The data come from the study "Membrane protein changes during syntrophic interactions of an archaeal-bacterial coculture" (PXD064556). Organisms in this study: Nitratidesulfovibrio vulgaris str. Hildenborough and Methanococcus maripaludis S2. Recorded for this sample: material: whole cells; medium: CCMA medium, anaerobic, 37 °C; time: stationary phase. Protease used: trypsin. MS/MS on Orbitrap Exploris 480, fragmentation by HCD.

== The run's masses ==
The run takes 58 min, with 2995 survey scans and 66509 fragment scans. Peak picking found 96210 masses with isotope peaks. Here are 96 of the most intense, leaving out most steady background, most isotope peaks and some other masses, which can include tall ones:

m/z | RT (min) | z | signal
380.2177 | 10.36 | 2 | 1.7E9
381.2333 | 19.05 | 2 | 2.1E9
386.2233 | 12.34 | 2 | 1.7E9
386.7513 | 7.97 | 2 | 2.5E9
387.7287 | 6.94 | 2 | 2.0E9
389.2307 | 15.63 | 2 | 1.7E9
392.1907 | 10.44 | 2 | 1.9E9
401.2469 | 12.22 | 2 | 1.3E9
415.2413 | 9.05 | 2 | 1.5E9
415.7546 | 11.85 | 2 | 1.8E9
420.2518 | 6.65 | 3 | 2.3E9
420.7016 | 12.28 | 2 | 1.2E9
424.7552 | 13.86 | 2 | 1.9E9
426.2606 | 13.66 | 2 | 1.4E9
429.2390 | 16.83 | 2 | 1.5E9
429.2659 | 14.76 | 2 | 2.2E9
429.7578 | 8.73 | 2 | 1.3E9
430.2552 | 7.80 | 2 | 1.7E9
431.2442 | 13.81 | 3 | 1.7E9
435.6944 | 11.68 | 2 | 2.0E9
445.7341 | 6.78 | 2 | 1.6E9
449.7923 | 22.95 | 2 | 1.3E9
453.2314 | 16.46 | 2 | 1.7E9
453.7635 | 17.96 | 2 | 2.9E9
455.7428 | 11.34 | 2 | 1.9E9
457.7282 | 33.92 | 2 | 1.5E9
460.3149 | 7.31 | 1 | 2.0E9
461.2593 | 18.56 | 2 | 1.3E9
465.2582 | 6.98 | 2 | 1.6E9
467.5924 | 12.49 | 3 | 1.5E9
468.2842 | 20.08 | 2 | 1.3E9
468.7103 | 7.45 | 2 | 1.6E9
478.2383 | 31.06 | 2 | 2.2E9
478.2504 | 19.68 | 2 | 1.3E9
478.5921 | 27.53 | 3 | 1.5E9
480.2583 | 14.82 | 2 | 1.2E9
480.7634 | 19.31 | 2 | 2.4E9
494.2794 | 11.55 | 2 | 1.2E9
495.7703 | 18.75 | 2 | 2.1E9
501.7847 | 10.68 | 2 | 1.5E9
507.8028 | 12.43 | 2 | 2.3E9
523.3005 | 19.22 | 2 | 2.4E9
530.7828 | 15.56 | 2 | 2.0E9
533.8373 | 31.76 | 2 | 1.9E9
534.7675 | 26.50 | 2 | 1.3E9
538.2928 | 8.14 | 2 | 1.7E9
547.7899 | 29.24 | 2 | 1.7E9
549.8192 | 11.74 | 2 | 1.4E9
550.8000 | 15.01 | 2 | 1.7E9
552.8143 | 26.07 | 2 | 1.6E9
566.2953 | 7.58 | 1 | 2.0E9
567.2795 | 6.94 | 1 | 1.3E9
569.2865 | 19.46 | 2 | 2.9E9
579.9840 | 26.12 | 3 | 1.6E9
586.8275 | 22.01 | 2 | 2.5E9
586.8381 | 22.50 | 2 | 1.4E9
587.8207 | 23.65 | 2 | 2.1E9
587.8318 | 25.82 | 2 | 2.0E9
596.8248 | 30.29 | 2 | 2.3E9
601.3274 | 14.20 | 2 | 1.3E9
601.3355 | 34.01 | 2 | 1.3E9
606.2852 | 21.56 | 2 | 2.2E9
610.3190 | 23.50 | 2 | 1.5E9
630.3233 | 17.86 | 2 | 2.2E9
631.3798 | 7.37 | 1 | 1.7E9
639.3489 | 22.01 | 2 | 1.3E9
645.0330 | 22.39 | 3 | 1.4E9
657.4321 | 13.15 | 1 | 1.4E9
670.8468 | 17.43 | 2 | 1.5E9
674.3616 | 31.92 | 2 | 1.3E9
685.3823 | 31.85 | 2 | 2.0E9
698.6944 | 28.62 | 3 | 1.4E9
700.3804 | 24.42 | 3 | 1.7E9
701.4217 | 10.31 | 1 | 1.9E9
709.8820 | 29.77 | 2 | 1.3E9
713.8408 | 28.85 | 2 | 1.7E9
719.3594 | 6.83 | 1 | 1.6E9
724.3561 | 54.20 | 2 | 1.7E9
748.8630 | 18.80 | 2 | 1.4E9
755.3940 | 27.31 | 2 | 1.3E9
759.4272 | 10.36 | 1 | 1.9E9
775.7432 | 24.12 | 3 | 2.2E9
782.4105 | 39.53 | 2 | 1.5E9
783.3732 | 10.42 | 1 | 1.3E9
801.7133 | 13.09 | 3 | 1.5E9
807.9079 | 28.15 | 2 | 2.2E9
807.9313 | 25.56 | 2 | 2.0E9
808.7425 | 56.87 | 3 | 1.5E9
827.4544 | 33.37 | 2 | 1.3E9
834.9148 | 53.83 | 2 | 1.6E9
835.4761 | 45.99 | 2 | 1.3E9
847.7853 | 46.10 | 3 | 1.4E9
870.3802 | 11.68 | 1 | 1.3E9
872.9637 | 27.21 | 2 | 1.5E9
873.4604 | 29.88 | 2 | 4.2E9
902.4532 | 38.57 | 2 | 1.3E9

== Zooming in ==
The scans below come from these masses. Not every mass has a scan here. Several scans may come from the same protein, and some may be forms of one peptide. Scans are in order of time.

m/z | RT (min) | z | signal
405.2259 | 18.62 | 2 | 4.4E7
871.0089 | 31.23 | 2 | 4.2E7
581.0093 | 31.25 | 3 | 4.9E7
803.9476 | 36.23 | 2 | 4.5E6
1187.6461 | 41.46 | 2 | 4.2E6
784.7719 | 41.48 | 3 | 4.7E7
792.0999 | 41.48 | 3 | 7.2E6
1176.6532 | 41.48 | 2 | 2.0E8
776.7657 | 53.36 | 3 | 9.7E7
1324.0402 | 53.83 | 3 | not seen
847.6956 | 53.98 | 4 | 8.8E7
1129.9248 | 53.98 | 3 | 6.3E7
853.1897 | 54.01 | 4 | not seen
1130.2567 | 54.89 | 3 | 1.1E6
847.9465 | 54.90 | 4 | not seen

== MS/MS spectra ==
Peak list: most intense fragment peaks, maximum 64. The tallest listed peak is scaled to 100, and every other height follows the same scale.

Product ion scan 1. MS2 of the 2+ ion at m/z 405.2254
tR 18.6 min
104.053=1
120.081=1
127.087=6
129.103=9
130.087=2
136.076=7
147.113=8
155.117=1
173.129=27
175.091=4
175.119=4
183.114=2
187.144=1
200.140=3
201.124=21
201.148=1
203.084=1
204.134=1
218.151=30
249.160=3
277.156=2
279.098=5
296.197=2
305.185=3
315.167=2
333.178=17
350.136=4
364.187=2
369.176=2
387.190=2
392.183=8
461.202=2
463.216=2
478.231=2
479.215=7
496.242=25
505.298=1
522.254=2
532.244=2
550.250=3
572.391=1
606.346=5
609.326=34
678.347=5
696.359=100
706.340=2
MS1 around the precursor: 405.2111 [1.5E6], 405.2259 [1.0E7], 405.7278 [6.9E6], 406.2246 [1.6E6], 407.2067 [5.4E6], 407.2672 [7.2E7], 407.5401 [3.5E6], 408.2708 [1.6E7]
Top hit: ISLYDAK
P(correct): 0.99
Peak annotations: 696.359 (y6), 609.326 (y5), 218.151 (y2), 173.129 (a2), 496.242 (y4), 201.124 (b2), 333.178 (y3), 129.103 (y1-H2O), 147.113 (y1), 392.183 (int. LYD), 136.076 (imm. Y), 479.215 (y4-NH3), 279.098 (int. YD), 678.347 (y6-H2O), 350.136 (int. YDA), 200.140 (y2-H2O), 249.160 (int. LY-CO), 130.087 (y1-NH3), 296.197 (b3-H2O), 364.187 (int. SLY), 315.167 (y3-H2O), 183.114 (b2-H2O), 478.231 (y4-H2O), 277.156 (int. LY)

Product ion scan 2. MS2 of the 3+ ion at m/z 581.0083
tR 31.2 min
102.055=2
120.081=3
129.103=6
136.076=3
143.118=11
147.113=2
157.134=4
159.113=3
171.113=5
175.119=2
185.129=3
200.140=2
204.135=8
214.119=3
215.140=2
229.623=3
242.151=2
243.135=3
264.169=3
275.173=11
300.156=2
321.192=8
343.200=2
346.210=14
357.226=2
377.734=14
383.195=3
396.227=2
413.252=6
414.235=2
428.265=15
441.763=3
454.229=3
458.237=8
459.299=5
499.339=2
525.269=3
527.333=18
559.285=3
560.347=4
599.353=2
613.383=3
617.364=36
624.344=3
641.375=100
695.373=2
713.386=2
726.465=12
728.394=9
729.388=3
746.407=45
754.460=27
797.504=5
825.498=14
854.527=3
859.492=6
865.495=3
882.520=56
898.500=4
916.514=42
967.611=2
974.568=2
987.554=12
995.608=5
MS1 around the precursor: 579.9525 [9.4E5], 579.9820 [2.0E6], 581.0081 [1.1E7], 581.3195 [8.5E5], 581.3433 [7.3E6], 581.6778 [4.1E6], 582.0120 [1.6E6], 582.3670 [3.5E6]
Top hit: RTVAVNLAGIEGTLAAGK
P(correct): 0.99
Peak annotations: 641.375 (b6), 882.520 (b9), 746.407 (y8), 916.514 (y10), 617.364 (y7), 754.460 (b7), 527.333 (b5), 428.265 (b4), 377.734 (b7^2+), 346.210 (y4), 825.498 (b8), 987.554 (y11), 726.465 (a7), 143.118 (int. VA-CO), 275.173 (y3), 728.394 (y8-H2O), 321.192 (b6^2+), 204.135 (y2), 859.492 (y9), 413.252 (b8^2+), 129.103 (y1-H2O), 459.299 (y5), 171.113 (int. VA), 797.504 (a8), 995.608 (b10), 560.347 (y6), 898.500 (y10-H2O), 157.134 (int. LA-CO), 865.495 (b9-NH3), 441.763 (b9^2+), 624.344 (b6-NH3), 185.129 (int. LA), 613.383 (a6), 854.527 (a9), 264.169 (b5^2+), 729.388 (y8-NH3), 243.135 (int. IE), 214.119 (int. VN), 242.151 (int. LAG), 102.055 (imm. E), 147.113 (y1), 215.140 (int. TL), 599.353 (y7-H2O), 343.200 (int. GTLA), 967.611 (a10), 357.226 (b3), 499.339 (a5), 300.156 (int. GIE)

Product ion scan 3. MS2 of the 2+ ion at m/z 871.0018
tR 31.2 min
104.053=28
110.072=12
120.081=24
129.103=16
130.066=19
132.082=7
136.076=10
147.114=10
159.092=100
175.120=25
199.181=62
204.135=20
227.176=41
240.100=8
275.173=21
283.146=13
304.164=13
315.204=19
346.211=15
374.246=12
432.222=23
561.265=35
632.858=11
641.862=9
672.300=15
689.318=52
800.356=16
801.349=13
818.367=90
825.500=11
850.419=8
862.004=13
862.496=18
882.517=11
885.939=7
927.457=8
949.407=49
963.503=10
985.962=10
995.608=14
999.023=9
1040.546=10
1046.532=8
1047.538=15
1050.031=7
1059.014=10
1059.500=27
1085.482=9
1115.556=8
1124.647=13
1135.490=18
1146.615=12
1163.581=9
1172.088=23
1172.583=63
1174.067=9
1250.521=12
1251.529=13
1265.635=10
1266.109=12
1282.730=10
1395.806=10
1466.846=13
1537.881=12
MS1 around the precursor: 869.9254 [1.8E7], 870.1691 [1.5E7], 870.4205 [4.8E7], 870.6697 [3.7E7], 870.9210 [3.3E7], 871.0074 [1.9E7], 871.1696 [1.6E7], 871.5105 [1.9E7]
Same neutral mass as scan 2, in a different charge state and at about the same time. Recurring here: scan 2's b8, b9, b10, y1, y2, y3 and y4.
Top hit: RTVAVNLAGIEGTLAAGK
P(correct): 0.90
Peak annotations: 275.173 (y3), 204.135 (y2), 862.496 (precursor-NH3^2+), 129.103 (y1-H2O), 346.211 (y4), 995.608 (b10), 862.004 (precursor-H2O^2+), 1466.846 (b15), 1124.647 (b11), 1537.881 (b16), 825.500 (b8), 882.517 (b9), 632.858 (b13-H2O^2+), 147.114 (y1), 1282.730 (b13), 1395.806 (b14), 641.862 (b13^2+)

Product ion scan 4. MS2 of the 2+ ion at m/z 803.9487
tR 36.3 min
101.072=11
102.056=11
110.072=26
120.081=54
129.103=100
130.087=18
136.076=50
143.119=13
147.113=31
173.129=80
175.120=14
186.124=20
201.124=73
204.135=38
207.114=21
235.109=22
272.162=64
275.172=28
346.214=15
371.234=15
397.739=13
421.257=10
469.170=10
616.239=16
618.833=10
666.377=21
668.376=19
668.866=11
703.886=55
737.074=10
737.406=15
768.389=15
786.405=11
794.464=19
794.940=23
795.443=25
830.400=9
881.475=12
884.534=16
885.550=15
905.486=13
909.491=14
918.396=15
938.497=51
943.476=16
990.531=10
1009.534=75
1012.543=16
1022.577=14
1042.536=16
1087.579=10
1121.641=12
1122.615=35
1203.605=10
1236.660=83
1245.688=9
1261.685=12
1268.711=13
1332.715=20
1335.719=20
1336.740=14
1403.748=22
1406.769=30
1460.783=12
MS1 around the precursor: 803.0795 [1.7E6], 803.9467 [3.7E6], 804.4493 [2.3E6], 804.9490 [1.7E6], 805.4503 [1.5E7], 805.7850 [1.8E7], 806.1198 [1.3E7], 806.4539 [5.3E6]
Against scan 3, the neutral mass is about 134.11 Da lighter. The peaks in common include scan 3's y1, y2, y3 and y4. Shifted by that mass: that scan's b11 to 990.531 (b10 here), b14 to 1261.685 (b13 here), b15 to 1332.715 (b14 here), b16 to 1403.748 (b15 here).
Top hit: TVAVNLAGIEGTLAAGK + a sodium ion in place of a proton (+21.982 Da) (site open)
P(correct): 0.90
Peak annotations: 129.103 (y1-H2O), 1236.660 (y13), 173.129 (a2), 1009.534 (y11), 201.124 (b2), 272.162 (b3), 703.886 (y15^2+), 938.497 (y10), 204.135 (y2), 1122.615 (y12), 147.113 (y1), 1406.769 (y15), 275.172 (y3), 795.443 (precursor-NH3^2+), 794.940 (precursor-H2O^2+), 1403.748 (b15), 186.124 (y2-H2O), 1335.719 (y14), 1332.715 (b14), 668.376 (y14^2+), 130.087 (y1-NH3), 346.214 (y4), 768.389 (y8), 371.234 (b4), 1460.783 (b16), 881.475 (y9), 1261.685 (b13), 618.833 (y13^2+), 990.531 (b10)

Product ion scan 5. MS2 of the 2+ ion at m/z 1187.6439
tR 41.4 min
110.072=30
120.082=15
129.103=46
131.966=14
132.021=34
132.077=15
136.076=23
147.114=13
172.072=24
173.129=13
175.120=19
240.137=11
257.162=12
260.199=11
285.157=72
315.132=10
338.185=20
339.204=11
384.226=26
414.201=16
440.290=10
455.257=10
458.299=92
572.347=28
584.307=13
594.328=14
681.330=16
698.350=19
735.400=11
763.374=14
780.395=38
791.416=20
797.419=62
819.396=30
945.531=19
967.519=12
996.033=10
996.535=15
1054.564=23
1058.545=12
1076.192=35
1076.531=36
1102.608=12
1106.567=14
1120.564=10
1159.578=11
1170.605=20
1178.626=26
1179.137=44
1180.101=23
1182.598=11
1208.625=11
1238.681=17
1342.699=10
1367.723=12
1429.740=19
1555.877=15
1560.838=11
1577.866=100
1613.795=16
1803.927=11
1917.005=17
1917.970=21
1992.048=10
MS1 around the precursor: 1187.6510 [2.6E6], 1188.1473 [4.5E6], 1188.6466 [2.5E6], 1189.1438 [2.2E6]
Top hit: GNLVAENVPLEAISPLYNPTIK, carrying a sodium ion in place of a proton (+21.982 Da) at an undetermined site
P(correct): 0.90
Peak annotations: 1577.866 (y14), 458.299 (y4), 285.157 (b3), 797.419 (b8), 129.103 (y1-H2O), 1179.137 (precursor-NH3^2+), 780.395 (b8-NH3), 572.347 (y5), 384.226 (b4), 1178.626 (precursor-H2O^2+), 172.072 (b2), 136.076 (imm. Y), 698.350 (b7), 1429.740 (b14), 945.531 (y8), 1917.005 (b18), 681.330 (b7-NH3), 414.201 (int. VAEN), 996.535 (y18^2+ M+1), 584.307 (b6), 147.114 (y1), 257.162 (a3), 1367.723 (y12), 260.199 (y2), 735.400 (y6), 1560.838 (y14-NH3), 996.033 (y18^2+), 455.257 (b5), 440.290 (y4-H2O), 1342.699 (b13), 315.132 (int. AEN)

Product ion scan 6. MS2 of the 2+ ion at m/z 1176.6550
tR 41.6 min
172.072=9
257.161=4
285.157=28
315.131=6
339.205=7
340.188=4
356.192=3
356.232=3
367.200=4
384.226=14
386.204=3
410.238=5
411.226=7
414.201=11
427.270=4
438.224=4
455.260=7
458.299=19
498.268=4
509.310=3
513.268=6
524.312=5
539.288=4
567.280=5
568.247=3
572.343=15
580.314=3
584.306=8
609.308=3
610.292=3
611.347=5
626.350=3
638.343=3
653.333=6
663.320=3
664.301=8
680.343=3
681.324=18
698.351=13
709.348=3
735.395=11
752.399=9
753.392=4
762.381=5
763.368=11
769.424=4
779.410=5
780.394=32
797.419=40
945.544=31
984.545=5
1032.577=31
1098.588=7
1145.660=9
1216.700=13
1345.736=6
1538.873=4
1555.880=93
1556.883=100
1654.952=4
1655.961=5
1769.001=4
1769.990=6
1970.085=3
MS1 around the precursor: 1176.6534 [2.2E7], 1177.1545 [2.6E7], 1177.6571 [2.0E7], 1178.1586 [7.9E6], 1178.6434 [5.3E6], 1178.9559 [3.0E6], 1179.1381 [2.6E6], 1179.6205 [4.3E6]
Relative to scan 5, this peptide measures about 21.98 Da lighter. The peaks in common include scan 5's b4, b5, b6, b7, b8, y4, y5 and y8. Shifted by that mass: scan 5's y12 to 1345.736, y14 to 1555.880.
Top hit: GNLVAENVPLEAISPLYNPTIK
P(correct): 0.99
Peak annotations: 1556.883 (y14 M+1), 1555.880 (y14), 797.419 (b8), 780.394 (b8-NH3), 1032.577 (y9), 945.544 (y8), 285.157 (b3), 458.299 (y4), 681.324 (b7-NH3), 572.343 (y5), 384.226 (b4), 698.351 (b7), 1216.700 (y11), 414.201 (int. VAEN), 1145.660 (y10), 172.072 (b2), 584.306 (b6), 455.260 (b5), 411.226 (int. PLEA), 1345.736 (y12), 315.131 (int. AEN), 1769.990 (y16 M+1), 567.280 (b6-NH3), 611.347 (int. PLEAIS), 1655.961 (y15 M+1), 779.410 (b8-H2O), 524.312 (int. PLEAI), 1654.952 (y15), 257.161 (a3), 340.188 (int. PLE), 769.424 (a8), 427.270 (a5), 367.200 (b4-NH3), 1769.001 (y16), 356.232 (a4), 680.343 (b7-H2O)

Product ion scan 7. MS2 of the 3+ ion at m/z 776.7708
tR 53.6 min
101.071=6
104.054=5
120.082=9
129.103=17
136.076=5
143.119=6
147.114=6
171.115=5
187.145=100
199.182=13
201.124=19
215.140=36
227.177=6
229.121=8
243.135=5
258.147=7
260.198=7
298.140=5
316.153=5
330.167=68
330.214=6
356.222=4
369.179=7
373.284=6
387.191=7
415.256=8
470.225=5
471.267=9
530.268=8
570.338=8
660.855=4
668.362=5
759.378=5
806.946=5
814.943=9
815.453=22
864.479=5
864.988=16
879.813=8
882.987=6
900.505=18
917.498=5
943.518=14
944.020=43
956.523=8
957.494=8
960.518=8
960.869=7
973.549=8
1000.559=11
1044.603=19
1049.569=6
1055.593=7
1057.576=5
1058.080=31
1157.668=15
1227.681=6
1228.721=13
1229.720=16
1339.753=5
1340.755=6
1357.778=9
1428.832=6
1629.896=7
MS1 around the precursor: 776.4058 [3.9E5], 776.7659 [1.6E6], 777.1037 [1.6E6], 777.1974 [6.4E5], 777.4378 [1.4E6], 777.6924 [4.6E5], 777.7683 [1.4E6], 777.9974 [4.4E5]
Top hit: TLDISAVSNAQAIADEVEKILK
P(correct): 0.90
Peak annotations: 187.145 (y3^2+), 330.167 (b3), 215.140 (b2), 201.124 (int. IS), 1044.603 (y9), 129.103 (y1-H2O), 1229.720 (y11 M+1), 1157.668 (y10), 943.518 (y18^2+), 199.182 (int. IL-CO), 1228.721 (y11), 814.943 (y15^2+), 570.338 (y10-H2O^2+), 956.523 (y8-NH3), 973.549 (y8), 229.121 (int. LD), 387.191 (int. DISA), 258.147 (int. EK), 260.198 (y2), 227.177 (int. IL), 1340.755 (y12-NH3 M+1), 101.071 (imm. Q), 143.119 (int. AV-CO), 147.114 (y1), 373.284 (y3), 1057.576 (y20^2+), 171.115 (int. AV), 316.153 (int. DIS), 298.140 (int. DIS-H2O), 864.479 (y16^2+), 1339.753 (y12-NH3)

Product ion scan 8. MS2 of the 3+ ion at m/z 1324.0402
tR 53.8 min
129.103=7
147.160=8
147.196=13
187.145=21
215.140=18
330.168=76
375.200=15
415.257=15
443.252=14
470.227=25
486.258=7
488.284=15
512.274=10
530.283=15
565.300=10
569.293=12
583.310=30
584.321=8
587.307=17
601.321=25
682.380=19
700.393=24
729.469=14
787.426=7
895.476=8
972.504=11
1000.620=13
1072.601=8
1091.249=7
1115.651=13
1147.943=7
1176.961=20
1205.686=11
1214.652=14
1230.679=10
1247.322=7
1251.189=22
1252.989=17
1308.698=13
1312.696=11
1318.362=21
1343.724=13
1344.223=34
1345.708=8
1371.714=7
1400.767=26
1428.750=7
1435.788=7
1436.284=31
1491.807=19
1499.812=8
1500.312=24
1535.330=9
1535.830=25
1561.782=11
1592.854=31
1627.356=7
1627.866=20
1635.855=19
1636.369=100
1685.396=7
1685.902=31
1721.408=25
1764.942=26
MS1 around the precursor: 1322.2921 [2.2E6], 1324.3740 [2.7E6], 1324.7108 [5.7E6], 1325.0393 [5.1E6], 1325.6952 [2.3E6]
Relative to scan 7, this peptide measures about 1641.81 Da heavier. Shared peaks include scan 7's b2 and b3. Shifted by that mass, divided by the ion's charge: that scan's y15^2+ to 1635.855 (y31^2+ here).
Top hit: TLDISAVSNAQAIADEVEKILKVSEDDDTAVKIINGGK
P(correct): 0.99
Peak annotations: 330.168 (b3), 1344.223 (y25^2+ M+1), 583.310 (b6-H2O), 1535.830 (y29^2+ M+1), 601.321 (b6), 1500.312 (y28^2+ M+1), 700.393 (b7), 187.145 (a2), 1318.362 (precursor-NH3^3+), 1627.866 (y31-NH3^2+ M+1), 682.380 (b7-H2O), 1635.855 (y31^2+), 215.140 (b2), 488.284 (y5), 415.257 (a4), 530.283 (b5), 375.200 (y4), 443.252 (b4), 729.469 (y7), 1000.620 (y10), 1343.724 (y25^2+), 1115.651 (y11), 1561.782 (y15), 972.504 (b10), 512.274 (b5-H2O), 1230.679 (y12), 1535.330 (y29^2+), 1345.708 (y13), 1499.812 (y28^2+), 129.103 (y1-H2O), 1627.356 (y31-NH3^2+), 1435.788 (y27^2+), 1685.396 (b32^2+), 787.426 (b8), 486.258 (int. EVEK)

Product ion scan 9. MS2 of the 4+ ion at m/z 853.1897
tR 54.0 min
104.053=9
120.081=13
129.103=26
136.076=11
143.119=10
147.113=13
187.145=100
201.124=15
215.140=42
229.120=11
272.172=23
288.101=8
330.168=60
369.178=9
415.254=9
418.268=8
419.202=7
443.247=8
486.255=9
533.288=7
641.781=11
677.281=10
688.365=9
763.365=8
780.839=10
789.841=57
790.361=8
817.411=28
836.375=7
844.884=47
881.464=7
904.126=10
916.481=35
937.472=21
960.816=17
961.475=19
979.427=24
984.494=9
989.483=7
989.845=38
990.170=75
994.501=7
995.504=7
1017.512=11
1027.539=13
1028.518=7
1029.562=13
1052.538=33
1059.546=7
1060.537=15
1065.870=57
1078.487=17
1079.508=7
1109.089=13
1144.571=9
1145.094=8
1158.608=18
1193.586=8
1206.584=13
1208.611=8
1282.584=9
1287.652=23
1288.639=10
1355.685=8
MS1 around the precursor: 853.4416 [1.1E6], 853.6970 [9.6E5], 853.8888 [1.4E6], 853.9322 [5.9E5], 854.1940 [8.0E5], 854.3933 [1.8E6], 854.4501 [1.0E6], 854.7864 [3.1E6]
Top hit: no reliable match

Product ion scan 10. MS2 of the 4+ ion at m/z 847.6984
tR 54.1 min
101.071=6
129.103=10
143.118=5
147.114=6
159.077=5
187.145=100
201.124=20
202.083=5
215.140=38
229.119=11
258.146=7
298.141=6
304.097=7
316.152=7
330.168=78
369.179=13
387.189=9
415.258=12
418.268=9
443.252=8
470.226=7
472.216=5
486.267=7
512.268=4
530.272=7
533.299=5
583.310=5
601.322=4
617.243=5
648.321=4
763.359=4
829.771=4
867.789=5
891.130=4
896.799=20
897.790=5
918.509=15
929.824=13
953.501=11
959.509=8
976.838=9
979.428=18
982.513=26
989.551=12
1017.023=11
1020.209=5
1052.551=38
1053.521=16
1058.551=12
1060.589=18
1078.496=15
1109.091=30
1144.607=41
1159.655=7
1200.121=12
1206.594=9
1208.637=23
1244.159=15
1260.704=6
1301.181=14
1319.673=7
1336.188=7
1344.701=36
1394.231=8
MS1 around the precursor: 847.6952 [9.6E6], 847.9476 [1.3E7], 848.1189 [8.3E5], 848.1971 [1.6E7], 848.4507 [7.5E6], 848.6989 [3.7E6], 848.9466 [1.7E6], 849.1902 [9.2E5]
Compared with scan 8, this peptide measures about 582.33 Da lighter. Recurring here: scan 8's b2, b3, b4 and b6. Moved by the same mass, divided by the ion's charge: scan 8's y13 to 763.359 (y7 here), y15 to 979.428 (y9 here), y25^2+ to 1052.551 (y19^2+ here), y27^2+ to 1144.607 (y21^2+ here), y28^2+ to 1208.637 (y22^2+ here).
Top hit: TLDISAVSNAQAIADEVEKILKVSEDDDTAVK
P(correct): 0.99
Peak annotations: 187.145 (a2), 330.168 (b3), 1144.607 (y21^2+), 1052.551 (y19^2+), 215.140 (b2), 1344.701 (y25^2+), 1109.091 (y20^2+), 982.513 (y28^3+), 1208.637 (y22^2+), 896.799 (y25^3+), 201.124 (y4-NH3^2+), 979.428 (y9), 1244.159 (y23^2+), 1078.496 (y10), 1301.181 (y24^2+), 929.824 (y26^3+), 415.258 (a4), 1058.551 (y30^3+), 1200.121 (y22-NH3^2+), 229.119 (int. LD), 1017.023 (y18^2+), 953.501 (y27^3+), 129.103 (y1-H2O), 418.268 (y4), 387.189 (int. DISA), 1206.594 (y11), 1394.231 (y26^2+), 443.252 (b4), 959.509 (y17^2+), 316.152 (y6-NH3^2+), 1319.673 (y12), 258.146 (y5-H2O^2+), 1336.188 (y25-NH3^2+), 101.071 (imm. Q), 147.114 (y1), 583.310 (b6-H2O), 159.077 (int. SA), 1020.209 (y29^3+), 867.789 (y24^3+), 533.299 (y5), 202.083 (int. SN), 601.322 (b6), 648.321 (y6), 512.268 (b5-H2O), 763.359 (y7), 829.771 (y23^3+)
Looks chimeric with: DMGMTVAAGMAIQVTAK/2 at m/z 847.92, with 304.097 (b3), 989.551 (y10), 1060.589 (y11), 1159.655 (y12), 1260.704 (y13)

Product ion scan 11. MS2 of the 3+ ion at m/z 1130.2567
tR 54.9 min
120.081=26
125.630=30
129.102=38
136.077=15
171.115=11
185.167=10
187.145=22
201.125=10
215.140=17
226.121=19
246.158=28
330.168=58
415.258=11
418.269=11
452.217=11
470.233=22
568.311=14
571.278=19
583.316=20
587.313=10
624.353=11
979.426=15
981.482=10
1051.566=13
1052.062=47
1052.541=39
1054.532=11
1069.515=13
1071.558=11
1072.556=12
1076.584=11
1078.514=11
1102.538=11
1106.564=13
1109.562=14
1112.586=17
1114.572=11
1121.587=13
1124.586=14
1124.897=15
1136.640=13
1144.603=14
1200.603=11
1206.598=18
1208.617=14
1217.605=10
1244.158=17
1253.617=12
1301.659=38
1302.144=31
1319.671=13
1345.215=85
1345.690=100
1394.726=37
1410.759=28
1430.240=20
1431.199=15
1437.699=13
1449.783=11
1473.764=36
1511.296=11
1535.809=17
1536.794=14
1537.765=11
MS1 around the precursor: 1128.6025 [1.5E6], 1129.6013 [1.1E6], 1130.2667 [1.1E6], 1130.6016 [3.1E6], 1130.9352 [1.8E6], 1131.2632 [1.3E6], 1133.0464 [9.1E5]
Relative to scan 10, this peptide measures about 0.98 Da heavier. The peaks in common include scan 10's y9, y10, y11, y12, y19^2+, y21^2+, y22^2+ and y23^2+. Shifted by that mass, divided by the ion's charge: scan 10's y24^2+ to 1301.659, y26^2+ to 1394.726.
Top hit: TLDISAVSN(+0.98)AQAIADEVEKILKVSEDDDTAVK
P(correct): 0.80
Not ruled out: TLDISAVSNAQ(+0.98)AIADEVEKILKVSEDDDTAVK (confidence 0.05)
Localization is not certain.
Peak annotations under the best match: 330.168 (b3), 1052.541 (y19^2+), 129.102 (y1-H2O), 1301.659 (y24^2+), 1394.726 (y26^2+), 1473.764 (y28^2+), 187.145 (a2), 1430.240 (y27^2+), 583.316 (b6-H2O), 1206.598 (y11), 1244.158 (y23^2+), 215.140 (b2), 979.426 (y9), 1536.794 (b29^2+), 1144.603 (y21^2+), 1124.586 (precursor-NH3^3+), 1208.617 (y22^2+), 1319.671 (y12), 418.269 (y4), 1078.514 (y10), 201.125 (y4-NH3^2+)

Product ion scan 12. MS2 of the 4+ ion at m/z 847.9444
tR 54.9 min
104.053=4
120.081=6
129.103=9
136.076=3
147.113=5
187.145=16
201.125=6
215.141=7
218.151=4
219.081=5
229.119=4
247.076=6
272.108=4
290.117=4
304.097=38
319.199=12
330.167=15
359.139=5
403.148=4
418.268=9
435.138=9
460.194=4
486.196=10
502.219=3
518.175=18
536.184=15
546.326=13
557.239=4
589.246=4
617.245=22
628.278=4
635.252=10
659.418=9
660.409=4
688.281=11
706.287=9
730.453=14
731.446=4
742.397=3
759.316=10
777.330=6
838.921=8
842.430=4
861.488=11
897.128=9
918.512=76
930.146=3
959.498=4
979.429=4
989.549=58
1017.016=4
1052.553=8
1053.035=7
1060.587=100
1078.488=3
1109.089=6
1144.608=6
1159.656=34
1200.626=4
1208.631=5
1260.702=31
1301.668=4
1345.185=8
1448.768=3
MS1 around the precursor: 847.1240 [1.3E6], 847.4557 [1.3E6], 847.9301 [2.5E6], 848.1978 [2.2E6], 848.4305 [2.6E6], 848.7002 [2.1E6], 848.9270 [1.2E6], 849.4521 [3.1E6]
Top hit: TLDISAVSN(+0.98)AQAIADEVEKILKVSEDDDTAVK
P(correct): 0.50
Not ruled out: TLDISAVSNAQAIADEVEKILKVSEDDDTAVK at M+1 (confidence 0.35); other (confidence 0.15)
Deamidation and a 13C precursor both add about 1 Da.
Peak annotations under the best match: 187.145 (a2), 330.167 (b3), 897.128 (y25^3+), 129.103 (y1-H2O), 418.268 (y4), 1052.553 (y19^2+), 1345.185 (y25^2+), 215.141 (b2), 1144.608 (y21^2+), 201.125 (y4-NH3^2+), 1109.089 (y20^2+), 1208.631 (y22^2+), 147.113 (y1), 979.429 (y9), 1301.668 (y24^2+), 959.498 (y17^2+), 1017.016 (y18^2+), 1078.488 (y10), 930.146 (y26^3+)

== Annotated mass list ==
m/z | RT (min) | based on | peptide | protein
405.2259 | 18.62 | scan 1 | ISLYDAK | mcrB
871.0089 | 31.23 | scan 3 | RTVAVNLAGIEGTLAAGK | mcrB
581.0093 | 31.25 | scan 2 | RTVAVNLAGIEGTLAAGK | mcrB
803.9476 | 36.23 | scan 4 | TVAVNLAGIEGTLAAGK plus a sodium ion in place of a proton (+21.982 Da), site not determined | mcrB
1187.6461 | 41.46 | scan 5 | GNLVAENVPLEAISPLYNPTIK with a sodium ion in place of a proton (+21.982 Da); the site is not settled | mcrB
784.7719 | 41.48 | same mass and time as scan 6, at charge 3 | GNLVAENVPLEAISPLYNPTIK | mcrB
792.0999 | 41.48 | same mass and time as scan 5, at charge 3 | GNLVAENVPLEAISPLYNPTIK with a sodium ion in place of a proton (+21.982 Da) (unlocalised) | mcrB
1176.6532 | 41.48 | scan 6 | GNLVAENVPLEAISPLYNPTIK | mcrB
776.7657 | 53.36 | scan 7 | TLDISAVSNAQAIADEVEKILK | mcrB
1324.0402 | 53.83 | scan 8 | TLDISAVSNAQAIADEVEKILKVSEDDDTAVKIINGGK | mcrB
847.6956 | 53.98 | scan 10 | TLDISAVSNAQAIADEVEKILKVSEDDDTAVK | mcrB
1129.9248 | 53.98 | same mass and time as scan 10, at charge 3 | TLDISAVSNAQAIADEVEKILKVSEDDDTAVK | mcrB
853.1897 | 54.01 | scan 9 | unlabelled | -
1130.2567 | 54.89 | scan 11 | TLDISAVSN(+0.98)AQAIADEVEKILKVSEDDDTAVK (site uncertain) | mcrB
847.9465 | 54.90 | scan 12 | TLDISAVSN(+0.98)AQAIADEVEKILKVSEDDDTAVK (uncertain) | mcrB

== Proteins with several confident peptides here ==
- Scans 1, 2, 3, 4, 5, 6, 7, 8, 10, 11 and 12: 7 peptides of Methyl-coenzyme M reductase subunit beta (mcrB, Q6LWZ9, Methanococcus maripaludis). These scans cover residues 8-36, 44-61 and 73-110 of its 443 residues.